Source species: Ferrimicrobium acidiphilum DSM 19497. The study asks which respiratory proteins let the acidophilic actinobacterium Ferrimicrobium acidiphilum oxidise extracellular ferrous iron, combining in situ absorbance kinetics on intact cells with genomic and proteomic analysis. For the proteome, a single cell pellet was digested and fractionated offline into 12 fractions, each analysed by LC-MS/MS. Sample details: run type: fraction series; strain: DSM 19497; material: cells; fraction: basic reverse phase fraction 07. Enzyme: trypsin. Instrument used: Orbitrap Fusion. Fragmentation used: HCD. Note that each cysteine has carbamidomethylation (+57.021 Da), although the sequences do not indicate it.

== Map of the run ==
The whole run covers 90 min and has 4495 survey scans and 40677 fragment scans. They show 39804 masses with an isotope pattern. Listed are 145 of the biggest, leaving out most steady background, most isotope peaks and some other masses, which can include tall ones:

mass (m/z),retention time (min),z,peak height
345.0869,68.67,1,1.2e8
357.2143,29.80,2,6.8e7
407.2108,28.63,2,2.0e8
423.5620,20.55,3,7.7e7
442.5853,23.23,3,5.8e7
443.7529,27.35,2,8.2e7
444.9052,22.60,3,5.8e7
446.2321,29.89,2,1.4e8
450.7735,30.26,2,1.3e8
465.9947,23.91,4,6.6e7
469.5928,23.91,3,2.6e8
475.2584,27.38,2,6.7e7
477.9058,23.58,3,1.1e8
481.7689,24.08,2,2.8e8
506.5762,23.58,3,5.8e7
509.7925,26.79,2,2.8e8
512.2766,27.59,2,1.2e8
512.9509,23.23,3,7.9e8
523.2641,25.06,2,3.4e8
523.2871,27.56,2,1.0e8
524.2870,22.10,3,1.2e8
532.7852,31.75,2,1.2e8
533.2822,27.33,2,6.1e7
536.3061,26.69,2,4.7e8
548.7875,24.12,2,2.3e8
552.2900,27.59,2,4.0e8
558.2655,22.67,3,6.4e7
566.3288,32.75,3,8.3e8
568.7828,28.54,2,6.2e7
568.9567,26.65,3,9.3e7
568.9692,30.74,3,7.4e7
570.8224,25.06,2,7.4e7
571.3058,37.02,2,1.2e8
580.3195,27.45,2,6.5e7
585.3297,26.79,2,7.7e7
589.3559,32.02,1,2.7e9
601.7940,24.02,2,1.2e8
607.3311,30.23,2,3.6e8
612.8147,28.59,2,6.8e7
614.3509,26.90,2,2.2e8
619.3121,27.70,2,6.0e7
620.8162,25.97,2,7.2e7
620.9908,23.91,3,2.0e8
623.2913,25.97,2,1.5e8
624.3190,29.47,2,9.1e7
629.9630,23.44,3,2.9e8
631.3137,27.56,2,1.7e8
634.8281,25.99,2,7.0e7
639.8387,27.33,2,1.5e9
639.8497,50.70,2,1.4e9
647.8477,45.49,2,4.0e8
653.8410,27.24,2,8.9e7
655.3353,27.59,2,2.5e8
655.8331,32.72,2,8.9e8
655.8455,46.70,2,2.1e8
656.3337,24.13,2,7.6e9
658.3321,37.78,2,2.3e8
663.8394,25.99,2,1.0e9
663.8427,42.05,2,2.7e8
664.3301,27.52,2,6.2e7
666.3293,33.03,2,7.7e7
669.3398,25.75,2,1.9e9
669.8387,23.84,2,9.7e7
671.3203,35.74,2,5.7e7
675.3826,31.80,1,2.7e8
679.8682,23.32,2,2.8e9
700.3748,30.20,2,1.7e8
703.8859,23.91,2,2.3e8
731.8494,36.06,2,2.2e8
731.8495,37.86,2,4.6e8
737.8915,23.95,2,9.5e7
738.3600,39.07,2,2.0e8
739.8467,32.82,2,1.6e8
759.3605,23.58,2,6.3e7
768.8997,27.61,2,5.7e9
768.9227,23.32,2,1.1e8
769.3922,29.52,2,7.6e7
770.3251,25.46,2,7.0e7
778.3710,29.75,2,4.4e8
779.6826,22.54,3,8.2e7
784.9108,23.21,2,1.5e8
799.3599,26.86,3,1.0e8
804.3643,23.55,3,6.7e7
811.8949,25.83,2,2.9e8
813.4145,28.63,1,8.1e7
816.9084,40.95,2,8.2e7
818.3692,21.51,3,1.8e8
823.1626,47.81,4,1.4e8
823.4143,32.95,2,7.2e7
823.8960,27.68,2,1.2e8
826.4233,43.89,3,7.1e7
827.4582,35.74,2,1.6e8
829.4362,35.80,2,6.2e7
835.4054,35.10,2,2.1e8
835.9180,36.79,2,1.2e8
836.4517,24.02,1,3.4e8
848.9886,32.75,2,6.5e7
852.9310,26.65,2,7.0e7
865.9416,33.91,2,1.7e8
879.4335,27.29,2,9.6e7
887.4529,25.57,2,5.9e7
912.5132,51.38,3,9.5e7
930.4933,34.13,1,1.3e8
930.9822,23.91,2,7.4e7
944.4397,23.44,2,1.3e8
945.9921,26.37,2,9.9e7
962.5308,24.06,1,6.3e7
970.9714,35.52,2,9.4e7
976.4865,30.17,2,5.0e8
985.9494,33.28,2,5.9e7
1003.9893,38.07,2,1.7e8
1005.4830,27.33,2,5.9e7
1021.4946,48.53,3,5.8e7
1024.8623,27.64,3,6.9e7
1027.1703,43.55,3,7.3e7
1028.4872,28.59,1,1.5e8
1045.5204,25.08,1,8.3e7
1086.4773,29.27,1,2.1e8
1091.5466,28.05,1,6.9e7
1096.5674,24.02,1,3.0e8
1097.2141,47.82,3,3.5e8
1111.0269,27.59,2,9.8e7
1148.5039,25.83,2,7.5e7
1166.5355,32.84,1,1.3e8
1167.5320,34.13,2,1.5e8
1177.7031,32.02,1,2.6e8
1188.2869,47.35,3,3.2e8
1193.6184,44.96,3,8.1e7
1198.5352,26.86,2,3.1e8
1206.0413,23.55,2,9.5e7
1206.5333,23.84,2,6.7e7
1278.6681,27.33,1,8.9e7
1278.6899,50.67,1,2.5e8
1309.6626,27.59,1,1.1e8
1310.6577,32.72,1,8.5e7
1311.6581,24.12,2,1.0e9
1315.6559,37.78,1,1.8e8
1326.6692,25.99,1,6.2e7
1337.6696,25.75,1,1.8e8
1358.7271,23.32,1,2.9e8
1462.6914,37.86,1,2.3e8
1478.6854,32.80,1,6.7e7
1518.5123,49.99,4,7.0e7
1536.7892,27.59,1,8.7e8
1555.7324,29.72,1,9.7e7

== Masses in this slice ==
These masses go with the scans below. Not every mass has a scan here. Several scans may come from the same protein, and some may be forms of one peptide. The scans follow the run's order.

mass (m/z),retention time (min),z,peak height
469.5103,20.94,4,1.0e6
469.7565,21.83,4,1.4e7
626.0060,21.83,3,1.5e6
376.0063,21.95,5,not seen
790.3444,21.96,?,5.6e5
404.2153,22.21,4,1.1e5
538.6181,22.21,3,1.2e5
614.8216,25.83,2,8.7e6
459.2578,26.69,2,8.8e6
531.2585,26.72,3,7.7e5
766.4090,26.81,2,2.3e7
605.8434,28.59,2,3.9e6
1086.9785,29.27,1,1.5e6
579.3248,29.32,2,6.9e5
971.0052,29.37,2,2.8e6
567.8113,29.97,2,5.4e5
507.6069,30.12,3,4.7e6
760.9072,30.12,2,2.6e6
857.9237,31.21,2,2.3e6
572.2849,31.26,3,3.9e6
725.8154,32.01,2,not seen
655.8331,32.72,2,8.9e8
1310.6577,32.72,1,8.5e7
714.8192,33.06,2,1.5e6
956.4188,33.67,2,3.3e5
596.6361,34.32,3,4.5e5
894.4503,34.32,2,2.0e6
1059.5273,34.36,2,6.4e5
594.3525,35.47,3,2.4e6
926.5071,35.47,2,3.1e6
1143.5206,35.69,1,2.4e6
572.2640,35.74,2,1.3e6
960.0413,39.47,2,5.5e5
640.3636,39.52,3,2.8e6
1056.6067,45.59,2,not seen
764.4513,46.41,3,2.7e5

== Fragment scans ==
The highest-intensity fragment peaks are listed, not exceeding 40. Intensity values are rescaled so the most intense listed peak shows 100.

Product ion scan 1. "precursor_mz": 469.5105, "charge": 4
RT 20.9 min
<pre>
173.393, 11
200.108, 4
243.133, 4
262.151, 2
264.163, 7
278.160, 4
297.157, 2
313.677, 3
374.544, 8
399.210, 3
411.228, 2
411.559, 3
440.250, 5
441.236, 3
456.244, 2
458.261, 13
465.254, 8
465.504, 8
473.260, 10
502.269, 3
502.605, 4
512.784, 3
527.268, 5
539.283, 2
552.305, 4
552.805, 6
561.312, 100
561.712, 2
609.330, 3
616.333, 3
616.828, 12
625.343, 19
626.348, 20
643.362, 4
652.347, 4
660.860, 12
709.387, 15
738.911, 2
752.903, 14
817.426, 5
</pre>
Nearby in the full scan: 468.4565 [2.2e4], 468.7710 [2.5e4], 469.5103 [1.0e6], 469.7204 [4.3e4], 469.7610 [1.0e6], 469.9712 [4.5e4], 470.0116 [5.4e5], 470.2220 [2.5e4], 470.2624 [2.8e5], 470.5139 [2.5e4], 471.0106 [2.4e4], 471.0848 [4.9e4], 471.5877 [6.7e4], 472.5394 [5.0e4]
Peak identities:
- y(10)++, 561.31
- b(6)+, 626.35
- b(11)++, 625.34
- y(13)++, 709.39
- y(14)++, 752.90
- b(4)+, 458.26
- b(11)-NH3++, 616.83
- y(12)++, 660.86
- y(13)+++, 473.26
- p-NH3++++, 465.25
- p-NH3++++ isotope, 465.50
- y(10)+++, 374.54
- y(10)-NH3++, 552.81
- y(15)++, 817.43
- y(5)+, 527.27
- b(4)-H2O+, 440.25
- b(5)++, 278.16
- y(14)+++ isotope, 502.61
- int(LE), 243.13
- y(12)-NH3++, 652.35
- y(3)++, 200.11
- b(6)-NH3+, 609.33
- b(6)++, 313.68
- y(3)+, 399.21
- y(14)+++, 502.27
- y(9)++, 512.78
- b(4)-NH3+, 441.24
- int(PAQ), 297.16
- y(8)++, 456.24
- y(2)+, 262.15
- b(14)++, 738.91
Sequences that fit:
  KLESPAQPLRQ(deam)VGAHSR [0.80]
Source protein: Uncharacterized protein (FEAC_03250, A0A0D8FXF9), if the peptide is right

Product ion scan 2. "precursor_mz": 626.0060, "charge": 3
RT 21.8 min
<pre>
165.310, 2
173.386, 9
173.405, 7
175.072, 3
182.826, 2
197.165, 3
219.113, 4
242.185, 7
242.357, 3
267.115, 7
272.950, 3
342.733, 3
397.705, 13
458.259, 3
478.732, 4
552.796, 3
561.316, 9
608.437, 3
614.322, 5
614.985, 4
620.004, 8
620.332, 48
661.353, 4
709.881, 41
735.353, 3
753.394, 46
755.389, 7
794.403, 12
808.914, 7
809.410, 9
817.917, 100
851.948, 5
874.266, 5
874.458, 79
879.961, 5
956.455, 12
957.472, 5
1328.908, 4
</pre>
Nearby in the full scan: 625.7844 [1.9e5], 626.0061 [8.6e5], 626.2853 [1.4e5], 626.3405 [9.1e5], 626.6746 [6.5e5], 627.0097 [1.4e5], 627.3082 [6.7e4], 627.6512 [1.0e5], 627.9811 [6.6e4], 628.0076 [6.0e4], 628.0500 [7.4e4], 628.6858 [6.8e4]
Peak identities:
- y(15)++, 817.92
- y(16)++, 874.46
- p-NH3+++, 620.33
- y(14)++, 753.39
- y(13)++, 709.88
- y(15)-NH3++, 809.41
- b(10)++, 561.32
- p-H2O+++, 620.00
- y(15)-H2O++, 808.91
- b(2)+, 242.19
- b(7)+, 755.39
- y(12)++, 661.35
- b(10)-NH3++, 552.80
- b(4)+, 458.26
Sequences that fit:
  KLESPAQ(deam)PLRQ(deam)VGAHSR [0.85]
Source protein: Uncharacterized protein (FEAC_03250, A0A0D8FXF9)

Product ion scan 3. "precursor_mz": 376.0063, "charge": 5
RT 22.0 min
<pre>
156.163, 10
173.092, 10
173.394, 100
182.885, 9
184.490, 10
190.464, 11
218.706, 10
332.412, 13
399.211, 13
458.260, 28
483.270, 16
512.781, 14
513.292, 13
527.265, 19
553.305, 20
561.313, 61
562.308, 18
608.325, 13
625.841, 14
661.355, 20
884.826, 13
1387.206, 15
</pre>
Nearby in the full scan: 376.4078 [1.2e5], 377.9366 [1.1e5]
Same neutral mass as scan 2, at another charge and at about the same time. The peaks in common include that scan's b(4)+, b(10)++ and y(12)++.
Peak identities:
- b(10)++, 561.31
- b(4)+, 458.26
- y(12)++, 661.36
- y(5)+, 527.27
- b(9)++, 483.27
- b(11)++, 625.84
- y(9)++, 512.78
- y(6)-H2O+, 608.33
- y(3)+, 399.21
Sequences that fit:
  KLESPAQ(deam)PLRQ(deam)VGAHSR [0.95]
Source protein: Uncharacterized protein (FEAC_03250, A0A0D8FXF9)

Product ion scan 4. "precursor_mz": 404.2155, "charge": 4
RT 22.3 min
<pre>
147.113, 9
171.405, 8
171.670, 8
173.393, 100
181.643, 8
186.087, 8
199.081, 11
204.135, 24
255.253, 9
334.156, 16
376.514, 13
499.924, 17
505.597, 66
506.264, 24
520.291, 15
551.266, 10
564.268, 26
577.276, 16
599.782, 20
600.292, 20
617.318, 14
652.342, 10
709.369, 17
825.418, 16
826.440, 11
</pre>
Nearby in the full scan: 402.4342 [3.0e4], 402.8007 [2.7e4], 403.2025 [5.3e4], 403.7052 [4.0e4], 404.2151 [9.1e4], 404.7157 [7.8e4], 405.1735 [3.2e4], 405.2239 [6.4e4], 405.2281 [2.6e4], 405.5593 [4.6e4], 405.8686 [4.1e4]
Peak identities:
- y(14)+++, 505.60
- y(2)+, 204.14
- y(6)-NH3+, 600.29
- y(13)++, 709.37
- int(PNDHL), 577.28
- y(8)+, 825.42
- y(6)+, 617.32
- y(12)++, 652.34
- y(1)+, 147.11
Sequences that fit:
  VPNDHLLAHNDALGK [0.99]
Source protein: Acyl-CoA dehydrogenase (mmgC5, A0A0D8FRJ7)

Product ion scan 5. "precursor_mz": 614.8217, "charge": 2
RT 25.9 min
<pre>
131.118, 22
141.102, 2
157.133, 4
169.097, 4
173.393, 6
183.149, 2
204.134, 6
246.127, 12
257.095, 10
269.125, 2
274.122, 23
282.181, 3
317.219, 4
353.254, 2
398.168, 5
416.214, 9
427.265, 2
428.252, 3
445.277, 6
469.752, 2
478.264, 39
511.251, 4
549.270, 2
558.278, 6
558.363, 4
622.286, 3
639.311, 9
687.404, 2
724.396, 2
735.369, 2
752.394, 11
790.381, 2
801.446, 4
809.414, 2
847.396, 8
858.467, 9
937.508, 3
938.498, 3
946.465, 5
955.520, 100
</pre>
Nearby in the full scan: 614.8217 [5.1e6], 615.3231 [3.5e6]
Peak identities:
- y(9)+, 955.52
- y(9)++, 478.26
- b(2)+, 274.12
- a(2)+, 246.13
- int(PGNEIQ), 639.31
- y(8)+, 858.47
- y(2)+, 204.13
- y(4)+, 445.28
- y(10)++, 558.28
- int(PGNE), 398.17
- int(PGNEI), 511.25
- y(3)+, 317.22
- y(5)+, 558.36
- y(7)+, 801.45
- y(9)-NH3+, 938.50
- y(4)-NH3+, 428.25
- y(9)-H2O+, 937.51
- y(6)+, 687.40
- y(9)-NH3++, 469.75
- y(10)-H2O++, 549.27
- y(4)-H2O+, 427.27
- int(PGN), 269.13
Sequences that fit:
  LCPGNEIQIGK [0.99]
Source protein: Glycogen accumulation regulator GarA (garA, A0A0D8FXM3)

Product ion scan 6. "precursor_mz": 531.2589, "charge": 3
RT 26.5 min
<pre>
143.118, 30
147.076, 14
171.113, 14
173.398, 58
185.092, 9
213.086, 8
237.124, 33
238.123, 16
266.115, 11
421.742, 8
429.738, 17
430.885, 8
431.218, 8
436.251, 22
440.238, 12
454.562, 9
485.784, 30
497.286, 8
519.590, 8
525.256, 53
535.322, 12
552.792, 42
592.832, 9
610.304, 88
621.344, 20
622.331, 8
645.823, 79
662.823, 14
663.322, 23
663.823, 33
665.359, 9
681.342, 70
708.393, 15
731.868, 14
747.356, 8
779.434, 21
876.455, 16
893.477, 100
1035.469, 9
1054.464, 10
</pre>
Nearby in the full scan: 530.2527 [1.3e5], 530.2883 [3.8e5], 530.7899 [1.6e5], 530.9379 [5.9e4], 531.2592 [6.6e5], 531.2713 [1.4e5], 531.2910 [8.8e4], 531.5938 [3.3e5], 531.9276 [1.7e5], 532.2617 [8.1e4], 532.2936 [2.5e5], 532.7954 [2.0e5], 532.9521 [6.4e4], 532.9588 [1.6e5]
Peak identities:
- y(9)++, 610.30
- y(10)++, 645.82
- y(11)++, 681.34
- p-H2O+++, 525.26
- y(8)++, 552.79
- y(12)++, 731.87
- y(3)+, 440.24
- y(11)+++, 454.56
- y(10)+++ isotope, 431.22
- b(2)-H2O+, 213.09
- y(6)++, 421.74
- y(10)+++, 430.89
Sequences that fit:
  ETAADFDRFVHQR [0.99]
Source protein: Lysine--tRNA ligase (lysS, A0A0D8FV51)

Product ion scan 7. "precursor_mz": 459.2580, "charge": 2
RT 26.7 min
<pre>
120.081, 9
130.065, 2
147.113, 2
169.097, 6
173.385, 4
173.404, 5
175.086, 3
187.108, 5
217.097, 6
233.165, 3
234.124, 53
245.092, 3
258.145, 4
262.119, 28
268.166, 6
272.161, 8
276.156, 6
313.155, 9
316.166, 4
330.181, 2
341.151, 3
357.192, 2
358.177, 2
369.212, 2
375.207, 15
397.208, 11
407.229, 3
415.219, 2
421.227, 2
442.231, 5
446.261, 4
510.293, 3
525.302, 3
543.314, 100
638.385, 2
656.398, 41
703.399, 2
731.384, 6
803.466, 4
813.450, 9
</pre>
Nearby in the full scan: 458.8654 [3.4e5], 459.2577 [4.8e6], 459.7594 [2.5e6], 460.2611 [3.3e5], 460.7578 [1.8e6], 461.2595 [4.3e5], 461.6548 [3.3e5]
Peak identities:
- y(5)+, 543.31
- a(2)+, 234.12
- y(6)+, 656.40
- b(2)+, 262.12
- b(3)+, 375.21
- int(PAVE), 397.21
- Imm-F, 120.08
- y(5)++, 272.16
- y(2)+, 276.16
- int(PAV), 268.17
- int(PA), 169.10
- y(2)-H2O+, 258.15
- y(4)+, 446.26
- y(7)+, 803.47
- b(2)-NH3+, 245.09
- y(5)-H2O+, 525.30
- y(1)+, 147.11
- b(3)-H2O+, 357.19
- b(3)-NH3+, 358.18
- y(6)-H2O+, 638.39
Sequences that fit:
  NFIPAVEK [0.99]
Source protein: Elongation factor G (fusA1, A0A0D8FYU7)

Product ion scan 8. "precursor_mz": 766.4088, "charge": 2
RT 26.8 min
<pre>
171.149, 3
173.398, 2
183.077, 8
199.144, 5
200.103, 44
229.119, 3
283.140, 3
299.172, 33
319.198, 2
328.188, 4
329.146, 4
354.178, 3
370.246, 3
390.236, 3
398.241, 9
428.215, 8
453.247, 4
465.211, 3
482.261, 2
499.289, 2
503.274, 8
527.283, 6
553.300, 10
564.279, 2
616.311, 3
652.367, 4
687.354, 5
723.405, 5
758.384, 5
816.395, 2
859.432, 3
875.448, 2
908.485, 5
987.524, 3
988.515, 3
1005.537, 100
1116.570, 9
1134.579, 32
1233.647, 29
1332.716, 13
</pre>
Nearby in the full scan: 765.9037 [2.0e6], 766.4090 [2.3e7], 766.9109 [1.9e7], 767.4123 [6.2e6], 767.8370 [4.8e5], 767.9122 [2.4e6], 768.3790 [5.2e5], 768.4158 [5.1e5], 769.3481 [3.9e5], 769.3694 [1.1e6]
Peak identities:
- y(10)+, 1005.54
- b(2)+, 200.10
- b(3)+, 299.17
- y(11)+, 1134.58
- y(12)+, 1233.65
- y(13)+, 1332.72
- y(5)+, 553.30
- y(11)-H2O+, 1116.57
- b(4)+, 398.24
- y(10)++, 503.27
- b(2)-NH3+, 183.08
- b(5)+, 527.28
- y(7)+, 723.41
- y(9)+, 908.49
- int(VV), 199.14
- y(6)+, 652.37
- int(PGQAV), 453.25
- int(VVE), 328.19
- int(PGQAVY), 616.31
- a(4)+, 370.25
- y(4)+, 390.24
- y(10)-H2O+, 987.52
- y(10)-NH3+, 988.52
- int(VV-CO), 171.15
- int(PGQA), 354.18
- int(VE), 229.12
- int(PGQ), 283.14
- a(5)+, 499.29
- y(3)+, 319.20
Sequences that fit:
  AQVVEPGQAVYAATK [0.99]
Source protein: 3-oxoacyl-[acyl-carrier-protein] reductase FabG (fabG4, A0A0D8FQT8)

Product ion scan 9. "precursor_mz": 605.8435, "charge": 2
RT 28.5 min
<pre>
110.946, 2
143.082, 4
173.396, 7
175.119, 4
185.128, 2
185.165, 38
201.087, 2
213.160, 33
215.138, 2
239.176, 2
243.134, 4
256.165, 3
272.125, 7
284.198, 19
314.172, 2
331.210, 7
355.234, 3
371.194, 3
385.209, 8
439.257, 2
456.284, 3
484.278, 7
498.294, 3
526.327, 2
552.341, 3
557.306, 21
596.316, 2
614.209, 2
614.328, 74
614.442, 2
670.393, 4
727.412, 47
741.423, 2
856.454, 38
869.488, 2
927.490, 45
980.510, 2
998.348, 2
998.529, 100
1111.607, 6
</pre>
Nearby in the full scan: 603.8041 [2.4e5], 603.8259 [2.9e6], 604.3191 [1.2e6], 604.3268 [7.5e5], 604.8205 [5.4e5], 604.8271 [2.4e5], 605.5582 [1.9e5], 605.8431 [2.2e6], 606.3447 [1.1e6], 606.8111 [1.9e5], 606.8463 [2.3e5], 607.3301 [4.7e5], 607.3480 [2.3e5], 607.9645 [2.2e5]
Peak identities:
- y(10)+, 998.53
- y(6)+, 614.33
- y(7)+, 727.41
- y(9)+, 927.49
- y(8)+, 856.45
- a(2)+, 185.17
- b(2)+, 213.16
- y(5)+, 557.31
- b(3)+, 284.20
- int(LAAE), 385.21
- b(5)+, 484.28
- int(AAE), 272.13
- y(3)+, 331.21
- y(11)+, 1111.61
- int(AA), 143.08
- int(EL), 243.13
- y(1)+, 175.12
- int(AELG), 371.19
- b(4)+, 355.23
- a(5)+, 456.28
- int(LAA), 256.17
- int(LA), 185.13
- int(AEL), 314.17
- int(EL-CO), 215.14
- int(AE), 201.09
- y(10)-H2O+, 980.51
Sequences that fit:
  VLAAELGPQ(deam)GVR [0.98]
Source protein: 3-oxoacyl-[acyl-carrier-protein] reductase FabG (fabG4, A0A0D8FQT8)

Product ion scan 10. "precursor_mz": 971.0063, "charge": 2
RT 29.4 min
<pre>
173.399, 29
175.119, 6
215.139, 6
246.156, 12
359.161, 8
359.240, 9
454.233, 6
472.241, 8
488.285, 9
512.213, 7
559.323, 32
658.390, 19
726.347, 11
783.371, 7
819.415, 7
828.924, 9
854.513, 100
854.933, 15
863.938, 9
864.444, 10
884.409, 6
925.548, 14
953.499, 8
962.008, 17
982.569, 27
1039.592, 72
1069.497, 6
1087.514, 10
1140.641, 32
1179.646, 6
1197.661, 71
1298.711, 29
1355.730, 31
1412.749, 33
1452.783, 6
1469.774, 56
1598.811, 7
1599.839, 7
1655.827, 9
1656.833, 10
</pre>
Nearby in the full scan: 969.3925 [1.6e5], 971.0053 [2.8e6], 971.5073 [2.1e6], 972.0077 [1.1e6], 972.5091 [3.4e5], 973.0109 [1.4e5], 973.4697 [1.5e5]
Peak identities:
- y(8)+, 854.51
- y(11)+, 1039.59
- y(13)+, 1197.66
- y(17)+, 1469.77
- y(16)+, 1412.75
- y(12)+, 1140.64
- y(5)+, 559.32
- y(15)+, 1355.73
- y(14)+, 1298.71
- y(10)+, 982.57
- y(6)+, 658.39
- p-H2O++, 962.01
- y(20)-H2O++, 854.93
- y(9)+, 925.55
- y(2)+, 246.16
- b(9)-H2O+, 726.35
- y(19)+ isotope, 1656.83
- y(20)++ isotope, 864.44
- b(14)+, 1087.51
- y(3)+, 359.24
- y(20)++, 863.94
- y(4)+, 488.29
- y(19)+, 1655.83
- b(5)+, 472.24
- b(10)-H2O+, 783.37
- y(19)-H2O++, 819.42
- y(18)+, 1598.81
- b(14)-H2O+, 1069.50
- y(1)+, 175.12
- b(2)+, 215.14
- y(13)-H2O+, 1179.65
- b(5)-H2O+, 454.23
- b(11)-H2O+, 884.41
Sequences that fit:
  ITAGEGGGTGTGGAPVVAEIAR [0.99]
Source protein: Cell division protein FtsZ (ftsZ, A0A0D8FTN2)

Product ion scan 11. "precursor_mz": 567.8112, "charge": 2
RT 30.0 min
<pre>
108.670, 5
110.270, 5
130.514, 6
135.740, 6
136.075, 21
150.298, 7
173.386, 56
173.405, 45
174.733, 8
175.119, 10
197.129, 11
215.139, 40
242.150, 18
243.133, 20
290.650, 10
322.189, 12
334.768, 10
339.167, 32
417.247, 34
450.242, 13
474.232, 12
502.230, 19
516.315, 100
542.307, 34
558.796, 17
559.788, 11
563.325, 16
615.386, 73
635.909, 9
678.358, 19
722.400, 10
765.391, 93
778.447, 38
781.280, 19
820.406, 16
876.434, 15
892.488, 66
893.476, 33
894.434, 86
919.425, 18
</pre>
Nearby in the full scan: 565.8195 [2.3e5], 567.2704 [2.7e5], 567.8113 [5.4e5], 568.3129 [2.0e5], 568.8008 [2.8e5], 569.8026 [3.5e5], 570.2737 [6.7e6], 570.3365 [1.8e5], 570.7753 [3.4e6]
Peak identities:
- y(4)+, 516.32
- y(5)+, 615.39
- y(7)+, 892.49
- a(2)+, 215.14
- y(6)+, 778.45
- y(3)+, 417.25
- b(3)-H2O+, 339.17
- Imm-Y, 136.08
- b(2)+, 243.13
- b(4)-H2O+, 502.23
- y(1)+, 175.12
Sequences that fit:
  ELNYVVIER [0.99]
Source protein: Transposase DDE domain protein (FEAC_14870, A0A0D8FTW3)

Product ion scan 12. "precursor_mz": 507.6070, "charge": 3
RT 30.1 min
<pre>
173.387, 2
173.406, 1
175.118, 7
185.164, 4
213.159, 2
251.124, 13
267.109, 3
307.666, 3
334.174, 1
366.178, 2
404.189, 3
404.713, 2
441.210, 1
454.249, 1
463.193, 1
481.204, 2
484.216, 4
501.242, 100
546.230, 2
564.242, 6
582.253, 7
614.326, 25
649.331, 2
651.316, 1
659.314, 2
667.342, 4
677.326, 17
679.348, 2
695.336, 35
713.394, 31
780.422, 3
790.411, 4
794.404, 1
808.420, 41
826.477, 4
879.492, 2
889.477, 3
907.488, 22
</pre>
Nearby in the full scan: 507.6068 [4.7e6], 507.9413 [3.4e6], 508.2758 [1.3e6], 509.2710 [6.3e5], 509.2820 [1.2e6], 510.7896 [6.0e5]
Peak identities:
- y(4)+, 501.24
- b(7)+, 808.42
- b(6)+, 695.34
- y(6)+, 713.39
- y(5)+, 614.33
- b(8)+, 907.49
- b(6)-H2O+, 677.33
- y(4)++, 251.12
- b(5)+, 582.25
- y(1)+, 175.12
- b(5)-H2O+, 564.24
- b(7)-H2O+, 790.41
- y(7)+, 826.48
- int(IV-CO), 185.16
- y(4)-NH3+, 484.22
- a(6)+, 667.34
- a(7)+, 780.42
- y(3)+, 404.19
- y(5)++, 307.67
- b(8)-H2O+, 889.48
- b(2)+, 267.11
- b(3)+, 366.18
- int(IV), 213.16
- b(4)+, 481.20
- a(8)+, 879.49
- b(7)++, 404.71
- b(8)++, 454.25
- b(4)-H2O+, 463.19
Sequences that fit:
  EHVDTLIVIPNDR [0.99]
Source protein: Cell division protein FtsZ (ftsZ, A0A0D8FTN2)

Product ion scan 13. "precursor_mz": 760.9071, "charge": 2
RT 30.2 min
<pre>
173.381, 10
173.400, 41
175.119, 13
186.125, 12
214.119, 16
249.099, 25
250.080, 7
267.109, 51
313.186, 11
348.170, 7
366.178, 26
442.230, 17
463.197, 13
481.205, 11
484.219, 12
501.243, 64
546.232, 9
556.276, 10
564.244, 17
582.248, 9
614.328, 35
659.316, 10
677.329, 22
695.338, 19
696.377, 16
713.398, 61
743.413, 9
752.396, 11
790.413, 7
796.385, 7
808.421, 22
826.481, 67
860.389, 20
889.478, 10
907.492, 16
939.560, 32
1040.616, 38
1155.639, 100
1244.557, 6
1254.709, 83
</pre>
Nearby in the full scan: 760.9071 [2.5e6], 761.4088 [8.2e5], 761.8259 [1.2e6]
Same neutral mass as scan 12, at another charge and at about the same time. Recurring here: that scan's b(6)+, b(7)+, b(8)+, y(1)+, y(4)+, y(5)+, y(6)+ and y(7)+.
Peak identities:
- y(10)+, 1155.64
- y(11)+, 1254.71
- y(7)+, 826.48
- y(4)+, 501.24
- y(6)+, 713.40
- b(2)+, 267.11
- y(9)+, 1040.62
- y(5)+, 614.33
- y(8)+, 939.56
- b(3)+, 366.18
- b(2)-H2O+, 249.10
- b(7)+, 808.42
- b(6)-H2O+, 677.33
- b(6)+, 695.34
- b(5)-H2O+, 564.24
- b(8)+, 907.49
- b(4)-H2O+, 463.20
- y(1)+, 175.12
- y(4)-NH3+, 484.22
- p-NH3++, 752.40
- b(4)+, 481.21
- b(8)-H2O+, 889.48
- b(5)+, 582.25
- b(6)++, 348.17
- b(7)-H2O+, 790.41
Sequences that fit:
  EHVDTLIVIPNDR [0.99]
Source protein: Cell division protein FtsZ (ftsZ, A0A0D8FTN2)

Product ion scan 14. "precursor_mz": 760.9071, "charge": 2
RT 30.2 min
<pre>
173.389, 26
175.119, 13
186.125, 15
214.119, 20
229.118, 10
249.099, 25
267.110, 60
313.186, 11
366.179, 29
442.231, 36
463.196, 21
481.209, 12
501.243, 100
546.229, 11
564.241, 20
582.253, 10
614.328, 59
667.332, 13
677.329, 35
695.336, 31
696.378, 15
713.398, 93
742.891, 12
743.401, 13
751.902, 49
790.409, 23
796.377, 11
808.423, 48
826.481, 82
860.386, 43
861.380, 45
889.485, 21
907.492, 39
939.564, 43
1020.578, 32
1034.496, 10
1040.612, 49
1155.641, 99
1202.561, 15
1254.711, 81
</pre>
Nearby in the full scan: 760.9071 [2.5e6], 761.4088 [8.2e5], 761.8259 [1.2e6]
Same precursor as scan 13 and at about the same time. Shared peaks include scan 13's y(4)+, y(5)+, y(6)+, y(7)+, y(8)+, y(9)+, y(10)+ and y(11)+.
Peak identities:
- y(4)+, 501.24
- y(10)+, 1155.64
- y(6)+, 713.40
- y(7)+, 826.48
- y(11)+, 1254.71
- b(2)+, 267.11
- y(5)+, 614.33
- y(9)+, 1040.61
- p-H2O++, 751.90
- b(7)+, 808.42
- y(8)+, 939.56
- b(8)+, 907.49
- b(6)-H2O+, 677.33
- b(9)+, 1020.58
- b(6)+, 695.34
- b(3)+, 366.18
- b(2)-H2O+, 249.10
- b(7)-H2O+, 790.41
- b(8)-H2O+, 889.49
- b(4)-H2O+, 463.20
- b(5)-H2O+, 564.24
- y(1)+, 175.12
- b(4)+, 481.21
- b(5)+, 582.25
Sequences that fit:
  EHVDTLIVIPNDR [0.99]
Source protein: Cell division protein FtsZ (ftsZ, A0A0D8FTN2)

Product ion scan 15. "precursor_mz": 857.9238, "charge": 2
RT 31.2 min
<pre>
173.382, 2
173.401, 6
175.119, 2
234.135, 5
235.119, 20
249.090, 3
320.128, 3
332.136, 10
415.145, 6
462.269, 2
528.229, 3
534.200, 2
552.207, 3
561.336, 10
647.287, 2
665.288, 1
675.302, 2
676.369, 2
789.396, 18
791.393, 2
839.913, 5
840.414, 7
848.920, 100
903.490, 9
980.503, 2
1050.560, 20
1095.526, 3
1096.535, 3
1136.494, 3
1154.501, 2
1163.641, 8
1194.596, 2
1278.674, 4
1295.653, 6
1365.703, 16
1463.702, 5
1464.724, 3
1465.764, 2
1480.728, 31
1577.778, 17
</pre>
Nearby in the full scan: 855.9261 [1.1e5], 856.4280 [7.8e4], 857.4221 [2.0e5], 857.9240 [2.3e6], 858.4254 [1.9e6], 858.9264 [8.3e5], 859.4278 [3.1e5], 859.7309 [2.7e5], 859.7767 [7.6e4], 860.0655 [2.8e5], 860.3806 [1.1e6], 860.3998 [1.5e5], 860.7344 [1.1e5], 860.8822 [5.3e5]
Peak identities:
- p-H2O++, 848.92
- y(13)+, 1480.73
- y(9)+, 1050.56
- b(2)+, 235.12
- y(14)++, 789.40
- y(14)+, 1577.78
- y(12)+, 1365.70
- b(3)-H2O+, 332.14
- y(5)+, 561.34
- y(8)+, 903.49
- y(10)+, 1163.64
- int(PDSD), 415.15
- y(13)-NH3+, 1463.70
- y(11)+, 1278.67
- b(10)-H2O+, 1136.49
- int(PDSDI), 528.23
- b(5)+, 552.21
- b(5)-H2O+, 534.20
- y(4)+, 462.27
- int(PDSDIF), 675.30
- b(10)+, 1154.50
- y(1)+, 175.12
- y(6)+, 676.37
- b(6)-H2O+, 647.29
- b(6)+, 665.29
Sequences that fit:
  HPDSDIFLNDVTVSR [0.99]
Source protein: Glycogen accumulation regulator GarA (garA, A0A0D8FXM3)

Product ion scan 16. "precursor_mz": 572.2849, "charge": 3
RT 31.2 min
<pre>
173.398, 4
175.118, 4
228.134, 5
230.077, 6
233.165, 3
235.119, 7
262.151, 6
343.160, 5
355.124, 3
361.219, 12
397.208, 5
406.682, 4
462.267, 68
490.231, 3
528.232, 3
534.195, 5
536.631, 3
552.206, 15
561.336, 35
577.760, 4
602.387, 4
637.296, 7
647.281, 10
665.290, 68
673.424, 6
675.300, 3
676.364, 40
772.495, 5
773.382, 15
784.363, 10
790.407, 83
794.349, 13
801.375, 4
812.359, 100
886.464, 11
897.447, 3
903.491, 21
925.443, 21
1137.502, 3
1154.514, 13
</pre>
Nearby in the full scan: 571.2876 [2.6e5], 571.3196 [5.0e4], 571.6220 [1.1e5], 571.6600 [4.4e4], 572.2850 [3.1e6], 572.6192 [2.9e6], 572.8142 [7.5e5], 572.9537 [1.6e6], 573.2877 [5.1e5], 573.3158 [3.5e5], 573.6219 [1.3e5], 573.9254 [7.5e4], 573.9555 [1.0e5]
Same neutral mass as scan 15, at another charge and at about the same time. The peaks in common include scan 15's b(5)+, b(6)+, b(10)+, y(1)+, y(4)+, y(5)+, y(6)+ and y(8)+.
Peak identities:
- b(7)+, 812.36
- y(7)+, 790.41
- b(6)+, 665.29
- y(4)+, 462.27
- y(6)+, 676.36
- y(5)+, 561.34
- b(8)+, 925.44
- y(8)+, 903.49
- b(5)+, 552.21
- y(7)-NH3+, 773.38
- b(7)-H2O+, 794.35
- b(10)+, 1154.51
- y(3)+, 361.22
- y(8)-NH3+, 886.46
- b(6)-H2O+, 647.28
- a(7)+, 784.36
- b(2)+, 235.12
- a(6)+, 637.30
- y(2)+, 262.15
- int(ND), 230.08
- int(LND), 343.16
- int(LN), 228.13
- b(5)-H2O+, 534.20
- b(10)++, 577.76
- b(7)++, 406.68
- y(1)+, 175.12
- a(8)+, 897.45
- int(PDSDI), 528.23
- int(FLND), 490.23
- int(PDSDIF), 675.30
Sequences that fit:
  HPDSDIFLNDVTVSR [0.99]
Source protein: Glycogen accumulation regulator GarA (garA, A0A0D8FXM3)

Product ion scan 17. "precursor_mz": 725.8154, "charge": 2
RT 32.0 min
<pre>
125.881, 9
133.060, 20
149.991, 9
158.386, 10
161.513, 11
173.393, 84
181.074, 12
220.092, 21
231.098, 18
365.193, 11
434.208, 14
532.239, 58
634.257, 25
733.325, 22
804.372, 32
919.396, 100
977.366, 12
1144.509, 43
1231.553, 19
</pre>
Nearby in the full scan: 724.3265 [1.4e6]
Peak identities:
- b(8)+, 919.40
- y(6)+, 532.24
- b(11)+, 1144.51
- b(7)+, 804.37
- b(5)+, 634.26
- b(6)+, 733.33
- y(2)+, 220.09
- y(1)+, 133.06
- b(12)+, 1231.55
Sequences that fit:
  SFHFDVADPGASSN [0.99]
Source protein: 3-oxoacyl-[acyl-carrier-protein] reductase FabG (fabG4, A0A0D8FQT8)

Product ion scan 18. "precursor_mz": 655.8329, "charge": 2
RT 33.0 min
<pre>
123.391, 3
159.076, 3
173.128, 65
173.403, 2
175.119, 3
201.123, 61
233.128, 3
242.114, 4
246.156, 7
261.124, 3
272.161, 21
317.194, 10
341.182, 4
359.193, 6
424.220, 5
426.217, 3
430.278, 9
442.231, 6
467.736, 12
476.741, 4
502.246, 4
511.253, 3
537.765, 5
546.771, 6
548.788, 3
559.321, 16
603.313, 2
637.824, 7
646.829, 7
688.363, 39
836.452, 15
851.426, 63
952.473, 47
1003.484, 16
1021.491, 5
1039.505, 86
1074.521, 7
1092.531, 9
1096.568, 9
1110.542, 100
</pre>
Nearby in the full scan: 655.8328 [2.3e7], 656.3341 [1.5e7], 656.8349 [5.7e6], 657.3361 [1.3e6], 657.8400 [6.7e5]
Peak identities:
- y(10)+, 1110.54
- y(9)+, 1039.51
- a(2)+, 173.13
- y(7)+, 851.43
- b(2)+, 201.12
- y(8)+, 952.47
- y(6)+, 688.36
- b(3)+, 272.16
- y(5)+, 559.32
- y(8)-H2O++, 467.74
- y(3)+, 317.19
- y(4)+, 430.28
- y(10)-H2O+, 1092.53
- y(2)+, 246.16
- p-H2O++, 646.83
- b(4)+, 359.19
- b(5)-H2O+, 442.23
- y(10)-H2O++, 546.77
- y(9)-H2O+, 1021.49
- b(4)-H2O+, 341.18
- y(8)++, 476.74
- y(1)+, 175.12
- int(AS), 159.08
- y(9)-H2O++, 511.25
- y(7)++, 426.22
- y(11)-H2O++, 603.31
Sequences that fit:
  SLASTYQ(deam)ELAAR [0.99]
Source protein: Uncharacterized protein (FEAC_03250, A0A0D8FXF9)

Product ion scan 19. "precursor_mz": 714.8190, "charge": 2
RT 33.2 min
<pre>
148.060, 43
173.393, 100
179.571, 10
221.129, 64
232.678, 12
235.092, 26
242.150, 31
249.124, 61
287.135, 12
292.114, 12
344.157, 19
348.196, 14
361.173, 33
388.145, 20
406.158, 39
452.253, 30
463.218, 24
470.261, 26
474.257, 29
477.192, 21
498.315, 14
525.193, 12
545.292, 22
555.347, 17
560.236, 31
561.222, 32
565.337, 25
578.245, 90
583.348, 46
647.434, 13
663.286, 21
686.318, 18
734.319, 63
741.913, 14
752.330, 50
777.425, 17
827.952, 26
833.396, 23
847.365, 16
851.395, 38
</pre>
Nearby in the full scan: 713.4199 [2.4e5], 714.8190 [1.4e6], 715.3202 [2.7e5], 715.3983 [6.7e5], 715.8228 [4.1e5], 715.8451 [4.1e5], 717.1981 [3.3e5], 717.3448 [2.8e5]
Peak identities:
- y(6)+, 578.25
- a(2)+, 221.13
- b(7)-H2O+, 734.32
- b(2)+, 249.12
- b(7)+, 752.33
- y(1)+, 148.06
- y(4)+, 406.16
- b(8)+, 851.40
- y(6)-NH3+, 561.22
- y(6)-H2O+, 560.24
- y(2)+, 235.09
- b(4)+, 463.22
- b(8)-H2O+, 833.40
- b(6)-H2O+, 663.29
- y(5)+, 477.19
- y(4)-H2O+, 388.15
- int(TANG), 344.16
- b(3)+, 348.20
- y(3)+, 292.11
- int(TAN), 287.14
Sequences that fit:
  TFVDSMAVTANGSE [0.99]
Source protein: WD40-like Beta Propeller Repeat protein (FEAC_03170, A0A0D8FXK3)

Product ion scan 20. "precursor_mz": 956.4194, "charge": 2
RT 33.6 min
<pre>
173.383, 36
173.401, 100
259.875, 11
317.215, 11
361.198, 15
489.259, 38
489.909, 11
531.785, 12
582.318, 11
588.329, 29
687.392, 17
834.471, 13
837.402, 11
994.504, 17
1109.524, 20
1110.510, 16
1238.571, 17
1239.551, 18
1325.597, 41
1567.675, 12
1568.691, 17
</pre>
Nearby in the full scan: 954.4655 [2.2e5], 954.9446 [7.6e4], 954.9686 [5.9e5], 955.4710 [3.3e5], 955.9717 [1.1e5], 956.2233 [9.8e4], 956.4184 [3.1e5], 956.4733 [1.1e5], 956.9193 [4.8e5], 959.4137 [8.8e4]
Peak identities:
- y(10)+, 1325.60
- y(3)+, 489.26
- y(4)+, 588.33
- y(8)+, 1109.52
- y(5)+, 687.39
- y(9)+, 1238.57
- y(12)+ isotope, 1568.69
- y(7)+, 994.50
- y(2)+, 361.20
- y(6)+, 834.47
- y(12)+, 1567.68
Sequences that fit:
  NTENQSEDCFVVQWR [0.99]
Source protein: Methyl-accepting chemotaxis protein PctA (pctA, A0A0D8FRX0)

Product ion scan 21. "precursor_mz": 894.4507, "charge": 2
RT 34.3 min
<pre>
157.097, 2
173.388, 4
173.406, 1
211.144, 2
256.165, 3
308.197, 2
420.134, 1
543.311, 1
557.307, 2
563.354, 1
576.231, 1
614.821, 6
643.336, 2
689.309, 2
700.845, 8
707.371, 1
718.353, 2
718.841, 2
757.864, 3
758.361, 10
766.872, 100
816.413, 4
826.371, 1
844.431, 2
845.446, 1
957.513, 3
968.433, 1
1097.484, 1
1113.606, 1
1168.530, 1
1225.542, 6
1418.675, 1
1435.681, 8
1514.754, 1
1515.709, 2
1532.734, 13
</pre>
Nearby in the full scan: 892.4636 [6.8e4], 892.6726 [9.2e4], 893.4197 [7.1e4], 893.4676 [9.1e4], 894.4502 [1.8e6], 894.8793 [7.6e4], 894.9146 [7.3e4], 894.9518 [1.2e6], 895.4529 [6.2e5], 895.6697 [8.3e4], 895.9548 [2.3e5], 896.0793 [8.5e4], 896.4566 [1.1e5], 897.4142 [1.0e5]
Peak identities:
- y(16)++, 766.87
- y(16)+, 1532.73
- y(16)-NH3++, 758.36
- y(15)+, 1435.68
- y(13)+, 1225.54
- y(17)++, 816.41
- b(3)+, 256.17
- y(16)-H2O++, 757.86
- b(2)+, 157.10
- int(PPI), 308.20
- y(15)++, 718.35
- y(7)+, 689.31
- y(16)-NH3+, 1515.71
- int(PI), 211.14
- y(6)+, 576.23
- b(6)+, 563.35
- y(12)+, 1168.53
- y(8)+, 826.37
- y(10)+, 968.43
- y(11)+, 1097.48
- y(4)+, 420.13
Sequences that fit:
  GVVPPIGAEAAHLGVDGDN [0.99]
Source protein: Cytochrome bc1 complex cytochrome b subunit (petB, A0A0D8FY99)

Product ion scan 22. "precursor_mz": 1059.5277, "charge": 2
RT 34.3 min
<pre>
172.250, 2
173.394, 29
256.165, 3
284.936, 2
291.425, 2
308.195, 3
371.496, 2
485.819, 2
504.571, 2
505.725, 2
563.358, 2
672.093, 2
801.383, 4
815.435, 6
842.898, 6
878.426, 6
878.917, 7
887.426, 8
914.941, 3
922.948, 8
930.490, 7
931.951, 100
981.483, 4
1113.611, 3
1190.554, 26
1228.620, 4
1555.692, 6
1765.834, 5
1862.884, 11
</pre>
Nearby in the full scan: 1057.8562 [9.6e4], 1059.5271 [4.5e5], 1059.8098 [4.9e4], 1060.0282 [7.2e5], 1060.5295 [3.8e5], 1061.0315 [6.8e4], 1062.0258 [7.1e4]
Compared with scan 21, the neutral mass is about 330.15 Da heavier. Shared peaks include that scan's b(3)+ and b(6)+. Moved by the same mass, divided by the ion's charge: scan 21's y(13)+ to 1555.69 (y(17)+ here), y(15)+ to 1765.83 (y(19)+ here), y(16)+ to 1862.88 (y(20)+ here), y(16)++ to 931.95 (y(20)++ here), y(17)++ to 981.48 (y(21)++ here).
Peak identities:
- y(20)++, 931.95
- y(20)+, 1862.88
- y(20)-H2O++, 922.95
- y(17)+, 1555.69
- y(19)+, 1765.83
- y(21)++, 981.48
- b(3)+, 256.17
- int(PPI), 308.20
- b(6)+, 563.36
Sequences that fit:
  GVVPPIGAEAAHLGVDGDNSTAA [0.60]
Source protein: Cytochrome bc1 complex cytochrome b subunit (petB, A0A0D8FY99), if the peptide is right

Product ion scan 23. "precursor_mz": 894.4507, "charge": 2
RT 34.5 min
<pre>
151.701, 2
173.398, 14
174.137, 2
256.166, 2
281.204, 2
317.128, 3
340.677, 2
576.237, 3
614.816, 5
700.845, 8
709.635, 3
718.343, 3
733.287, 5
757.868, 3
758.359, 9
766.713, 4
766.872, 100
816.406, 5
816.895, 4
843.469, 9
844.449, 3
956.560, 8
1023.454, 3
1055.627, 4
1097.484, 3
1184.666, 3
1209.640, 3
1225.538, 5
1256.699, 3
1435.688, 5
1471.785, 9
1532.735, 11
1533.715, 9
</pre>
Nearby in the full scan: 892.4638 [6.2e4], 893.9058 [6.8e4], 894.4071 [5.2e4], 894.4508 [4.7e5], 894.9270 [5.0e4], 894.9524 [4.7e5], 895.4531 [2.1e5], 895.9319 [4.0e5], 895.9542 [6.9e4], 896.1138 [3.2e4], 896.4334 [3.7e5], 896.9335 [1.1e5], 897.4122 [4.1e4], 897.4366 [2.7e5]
Same precursor as scan 21 and at about the same time. Shared peaks include that scan's b(3)+, y(11)+, y(13)+, y(15)+, y(15)++, y(16)+, y(16)++ and y(17)++.
Peak identities:
- y(16)++, 766.87
- y(16)+, 1532.74
- y(16)-NH3++, 758.36
- y(13)+, 1225.54
- y(15)+, 1435.69
- y(17)++, 816.41
- y(11)+, 1097.48
- y(15)++, 718.34
- y(16)-H2O++, 757.87
- b(3)+, 256.17
Sequences that fit:
  GVVPPIGAEAAHLGVDGDN [0.90]
Source protein: Cytochrome bc1 complex cytochrome b subunit (petB, A0A0D8FY99)

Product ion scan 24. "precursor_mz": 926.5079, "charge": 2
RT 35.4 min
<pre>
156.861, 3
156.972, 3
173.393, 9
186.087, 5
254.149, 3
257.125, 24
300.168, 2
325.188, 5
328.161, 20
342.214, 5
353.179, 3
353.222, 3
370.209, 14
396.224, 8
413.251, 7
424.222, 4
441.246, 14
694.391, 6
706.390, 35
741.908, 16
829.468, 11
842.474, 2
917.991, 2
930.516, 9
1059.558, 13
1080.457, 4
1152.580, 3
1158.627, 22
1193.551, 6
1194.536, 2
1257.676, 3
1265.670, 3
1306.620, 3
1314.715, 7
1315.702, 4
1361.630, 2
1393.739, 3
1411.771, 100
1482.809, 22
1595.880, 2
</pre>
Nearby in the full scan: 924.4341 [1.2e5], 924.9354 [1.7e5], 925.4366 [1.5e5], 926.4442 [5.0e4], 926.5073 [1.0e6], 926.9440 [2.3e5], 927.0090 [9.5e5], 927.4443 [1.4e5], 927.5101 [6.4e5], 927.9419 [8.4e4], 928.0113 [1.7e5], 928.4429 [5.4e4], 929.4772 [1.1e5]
Peak identities:
- y(13)+, 1411.77
- y(13)++, 706.39
- b(3)+, 257.13
- y(14)+, 1482.81
- y(10)+, 1158.63
- y(14)++, 741.91
- b(4)+, 370.21
- b(5)+, 441.25
- y(9)+, 1059.56
- y(7)+, 829.47
- y(8)+, 930.52
- y(12)+, 1314.72
- a(5)+, 413.25
- b(8)+, 694.39
- a(4)+, 342.21
- b(2)+, 186.09
- int(APGV), 325.19
- b(5)-NH3+, 424.22
- int(PGV), 254.15
- b(4)-NH3+, 353.18
- p-NH3++, 917.99
- y(15)+, 1595.88
Sequences that fit:
  ANAIAPGVVETPLTEQ(deam)IK [0.90]
Source protein: 3-oxoacyl-[acyl-carrier-protein] reductase FabG (fabG4, A0A0D8FQT8)

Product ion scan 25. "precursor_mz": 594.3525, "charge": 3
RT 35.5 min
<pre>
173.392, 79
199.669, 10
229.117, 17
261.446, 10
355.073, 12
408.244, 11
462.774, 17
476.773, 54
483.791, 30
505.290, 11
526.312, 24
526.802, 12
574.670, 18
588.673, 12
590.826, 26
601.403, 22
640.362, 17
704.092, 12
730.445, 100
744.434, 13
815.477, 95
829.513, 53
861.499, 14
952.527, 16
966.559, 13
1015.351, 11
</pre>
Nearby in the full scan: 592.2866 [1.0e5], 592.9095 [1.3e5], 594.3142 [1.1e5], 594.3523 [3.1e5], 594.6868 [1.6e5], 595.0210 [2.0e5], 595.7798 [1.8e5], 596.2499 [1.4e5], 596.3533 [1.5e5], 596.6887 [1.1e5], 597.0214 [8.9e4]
Peak identities:
- y(6)+, 730.45
- b(7)+, 815.48
- b(8)++, 476.77
- y(7)+, 829.51
- y(8)++, 483.79
- b(10)++, 590.83
- b(9)++, 526.31
- y(5)+, 601.40
- b(11)++, 640.36
- int(VE), 229.12
- b(8)+, 952.53
- b(6)+, 744.43
- y(8)+, 966.56
- p-NH3+++, 588.67
- b(7)++, 408.24
Sequences that fit:
  RPYLTLAHVEVLLTR [0.90]
Source protein: Undecaprenyl-diphosphatase BcrC (bcrC, A0A0D8FUM3)

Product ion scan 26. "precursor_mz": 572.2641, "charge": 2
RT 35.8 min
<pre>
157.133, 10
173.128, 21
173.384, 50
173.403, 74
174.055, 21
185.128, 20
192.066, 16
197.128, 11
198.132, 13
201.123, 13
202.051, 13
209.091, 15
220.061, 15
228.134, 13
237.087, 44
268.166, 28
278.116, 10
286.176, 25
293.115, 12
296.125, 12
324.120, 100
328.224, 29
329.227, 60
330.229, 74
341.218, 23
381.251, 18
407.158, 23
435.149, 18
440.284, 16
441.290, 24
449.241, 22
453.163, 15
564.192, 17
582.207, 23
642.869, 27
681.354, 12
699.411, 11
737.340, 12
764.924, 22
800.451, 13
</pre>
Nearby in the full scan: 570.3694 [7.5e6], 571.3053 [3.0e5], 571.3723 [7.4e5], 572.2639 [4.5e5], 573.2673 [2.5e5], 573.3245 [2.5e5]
Peak identities:
- y(2)+, 324.12
- y(1)+, 237.09
- b(3)-H2O+, 268.17
- b(3)+, 286.18
- y(4)+, 582.21
- int(ATLY), 449.24
- b(2)+, 185.13
- y(3)-H2O+, 435.15
- b(4)-H2O+, 381.25
- y(4)-H2O+, 564.19
- y(3)+, 453.16
- a(2)+, 157.13
Sequences that fit:
  IATLYEESW(diox) [0.90]
Source protein: WD40-like Beta Propeller Repeat protein (FEAC_03170, A0A0D8FXK3)

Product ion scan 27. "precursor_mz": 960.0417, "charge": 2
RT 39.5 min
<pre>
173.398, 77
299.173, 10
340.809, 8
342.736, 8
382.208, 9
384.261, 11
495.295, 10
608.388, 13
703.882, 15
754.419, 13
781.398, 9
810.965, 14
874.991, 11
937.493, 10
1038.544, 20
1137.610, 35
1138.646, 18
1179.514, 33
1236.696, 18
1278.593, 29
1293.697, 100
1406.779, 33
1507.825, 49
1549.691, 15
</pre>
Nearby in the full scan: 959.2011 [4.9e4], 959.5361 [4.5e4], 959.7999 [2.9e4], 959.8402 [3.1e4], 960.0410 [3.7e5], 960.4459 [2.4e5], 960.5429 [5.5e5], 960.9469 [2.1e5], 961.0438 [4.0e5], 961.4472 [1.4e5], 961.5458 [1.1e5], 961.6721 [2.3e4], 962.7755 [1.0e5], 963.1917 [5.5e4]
Peak identities:
- y(12)+, 1293.70
- y(14)+, 1507.83
- y(10)+, 1137.61
- y(13)+, 1406.78
- y(9)+, 1038.54
- y(11)+, 1236.70
- y(13)++, 703.88
- y(15)++, 810.97
- y(14)++, 754.42
- b(7)-H2O+, 608.39
- y(17)++, 874.99
- b(6)-H2O+, 495.30
- b(4)+, 299.17
- y(8)+, 937.49
- y(7)+, 781.40
Sequences that fit:
  GIGALTIGVVTRPFGFEGK [0.99]
Source protein: Cell division protein FtsZ (ftsZ, A0A0D8FTN2)

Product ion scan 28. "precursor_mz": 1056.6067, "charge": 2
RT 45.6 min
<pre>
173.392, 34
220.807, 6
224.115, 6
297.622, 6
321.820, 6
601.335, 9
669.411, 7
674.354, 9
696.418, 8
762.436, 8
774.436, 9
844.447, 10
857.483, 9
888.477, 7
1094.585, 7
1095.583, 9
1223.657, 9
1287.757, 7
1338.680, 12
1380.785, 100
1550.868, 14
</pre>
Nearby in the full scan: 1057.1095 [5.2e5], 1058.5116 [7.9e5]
Peak identities:
- y(13)+, 1380.79
- y(15)+, 1550.87
- b(6)-H2O+, 601.34
- y(8)+, 857.48
- y(6)+, 669.41
Sequences that fit:
  LLSTFGIPDIVVSTPAINVR [0.60]
Source protein: 3-oxoacyl-[acyl-carrier-protein] reductase FabG (fabG4, A0A0D8FQT8), if the peptide is right

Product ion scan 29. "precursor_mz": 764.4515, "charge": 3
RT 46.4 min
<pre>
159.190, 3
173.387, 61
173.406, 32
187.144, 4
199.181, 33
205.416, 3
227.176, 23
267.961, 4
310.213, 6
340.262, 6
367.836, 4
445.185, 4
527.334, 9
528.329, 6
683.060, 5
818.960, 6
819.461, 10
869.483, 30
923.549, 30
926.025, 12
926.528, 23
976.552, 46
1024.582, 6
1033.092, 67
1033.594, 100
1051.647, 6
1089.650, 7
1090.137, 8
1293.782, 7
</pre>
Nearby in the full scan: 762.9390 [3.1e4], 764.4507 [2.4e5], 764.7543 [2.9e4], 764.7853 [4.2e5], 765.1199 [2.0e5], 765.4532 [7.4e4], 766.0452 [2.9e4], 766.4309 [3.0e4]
Peak identities:
- y(18)++ isotope, 1033.59
- y(18)++, 1033.09
- y(17)++, 976.55
- a(2)+, 199.18
- y(8)+, 923.55
- y(15)++, 869.48
- b(2)+, 227.18
- y(16)++ isotope, 926.53
- y(16)++, 926.03
- y(14)++ isotope, 819.46
- y(5)+, 527.33
- y(11)+, 1293.78
- y(14)++, 818.96
- b(3)+, 340.26
- y(9)+, 1051.65
- y(18)-NH3++, 1024.58
Sequences that fit:
  IILTLTDLDLEKPLWPALAR [0.99]
Source protein: Transposase DDE domain protein (FEAC_14870, A0A0D8FTW3)

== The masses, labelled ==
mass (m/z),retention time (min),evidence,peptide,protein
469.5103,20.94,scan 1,KLESPAQPLRQ(deam)VGAHSR (uncertain),"Uncharacterized protein (A0A0D8FXF9), if the peptide is right"
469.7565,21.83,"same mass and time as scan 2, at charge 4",KLESPAQ(deam)PLRQ(deam)VGAHSR,Uncharacterized protein (A0A0D8FXF9)
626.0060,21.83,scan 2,KLESPAQ(deam)PLRQ(deam)VGAHSR,Uncharacterized protein (A0A0D8FXF9)
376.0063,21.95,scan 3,KLESPAQ(deam)PLRQ(deam)VGAHSR,Uncharacterized protein (A0A0D8FXF9)
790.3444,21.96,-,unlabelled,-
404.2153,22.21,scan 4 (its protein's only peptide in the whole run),VPNDHLLAHNDALGK,mmgC5 (rests on one peptide)
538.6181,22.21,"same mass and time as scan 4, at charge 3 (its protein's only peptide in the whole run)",VPNDHLLAHNDALGK,mmgC5 (rests on one peptide)
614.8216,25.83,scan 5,LCPGNEIQIGK,garA
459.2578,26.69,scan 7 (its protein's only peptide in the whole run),NFIPAVEK,fusA1 (rests on one peptide)
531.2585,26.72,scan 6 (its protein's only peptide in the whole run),ETAADFDRFVHQR,lysS (rests on one peptide)
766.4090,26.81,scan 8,AQVVEPGQAVYAATK,fabG4
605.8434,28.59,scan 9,VLAAELGPQ(deam)GVR,fabG4
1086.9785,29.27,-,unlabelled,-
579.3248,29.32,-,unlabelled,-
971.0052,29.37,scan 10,ITAGEGGGTGTGGAPVVAEIAR,ftsZ
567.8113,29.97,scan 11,ELNYVVIER,Transposase DDE domain protein (A0A0D8FTW3)
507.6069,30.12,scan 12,EHVDTLIVIPNDR,ftsZ
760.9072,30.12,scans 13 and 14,EHVDTLIVIPNDR,ftsZ
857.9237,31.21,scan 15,HPDSDIFLNDVTVSR,garA
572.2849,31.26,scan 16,HPDSDIFLNDVTVSR,garA
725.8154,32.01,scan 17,SFHFDVADPGASSN,fabG4
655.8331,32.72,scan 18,SLASTYQ(deam)ELAAR,Uncharacterized protein (A0A0D8FXF9)
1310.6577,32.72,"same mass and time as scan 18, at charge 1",SLASTYQ(deam)ELAAR,Uncharacterized protein (A0A0D8FXF9)
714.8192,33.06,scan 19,TFVDSMAVTANGSE,WD40-like Beta Propeller Repeat protein (A0A0D8FXK3)
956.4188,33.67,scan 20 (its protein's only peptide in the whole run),NTENQSEDCFVVQWR,pctA (rests on one peptide)
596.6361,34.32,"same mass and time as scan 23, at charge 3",GVVPPIGAEAAHLGVDGDN,petB
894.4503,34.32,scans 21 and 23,GVVPPIGAEAAHLGVDGDN,petB
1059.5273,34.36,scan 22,GVVPPIGAEAAHLGVDGDNSTAA (uncertain),"petB, if the peptide is right"
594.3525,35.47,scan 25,RPYLTLAHVEVLLTR,bcrC
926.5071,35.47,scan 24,ANAIAPGVVETPLTEQ(deam)IK,fabG4
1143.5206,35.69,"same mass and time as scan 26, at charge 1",IATLYEESW(diox),WD40-like Beta Propeller Repeat protein (A0A0D8FXK3)
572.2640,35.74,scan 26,IATLYEESW(diox),WD40-like Beta Propeller Repeat protein (A0A0D8FXK3)
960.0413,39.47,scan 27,GIGALTIGVVTRPFGFEGK,ftsZ
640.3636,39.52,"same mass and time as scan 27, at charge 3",GIGALTIGVVTRPFGFEGK,ftsZ
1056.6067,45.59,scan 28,LLSTFGIPDIVVSTPAINVR (uncertain),"fabG4, if the peptide is right"
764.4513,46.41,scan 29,IILTLTDLDLEKPLWPALAR,Transposase DDE domain protein (A0A0D8FTW3)

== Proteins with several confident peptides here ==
- Scans 2, 3 and 18: 2 peptides of Uncharacterized protein (FEAC_03250, A0A0D8FXF9). These scans cover residues 9-20 and 32-48 of its 68 residues. Scan 1 may belong here too.
- Scans 5, 15 and 16: 2 peptides of Glycogen accumulation regulator GarA (garA, A0A0D8FXM3). These scans cover residues 88-102 and 137-147 of its 159 residues.
- Scans 8, 9, 17 and 24: 4 peptides of 3-oxoacyl-[acyl-carrier-protein] reductase FabG (fabG4, A0A0D8FQT8). These scans cover residues 61-74, 143-157 and 166-195 of its 256 residues. Scan 28 may belong here too.
- Scans 10, 12, 13, 14 and 27: 3 peptides of Cell division protein FtsZ (ftsZ, A0A0D8FTN2). These scans cover residues 98-138 and 153-165 of its 370 residues.
- Scans 11 and 29: 2 peptides of Transposase DDE domain protein (FEAC_14870, A0A0D8FTW3). These scans cover residues 35-54 and 331-339 of its 623 residues.
- Scans 19 and 26: 2 peptides of WD40-like Beta Propeller Repeat protein (FEAC_03170, A0A0D8FXK3). These scans cover residues 174-187 and 323-331 of its 331 residues.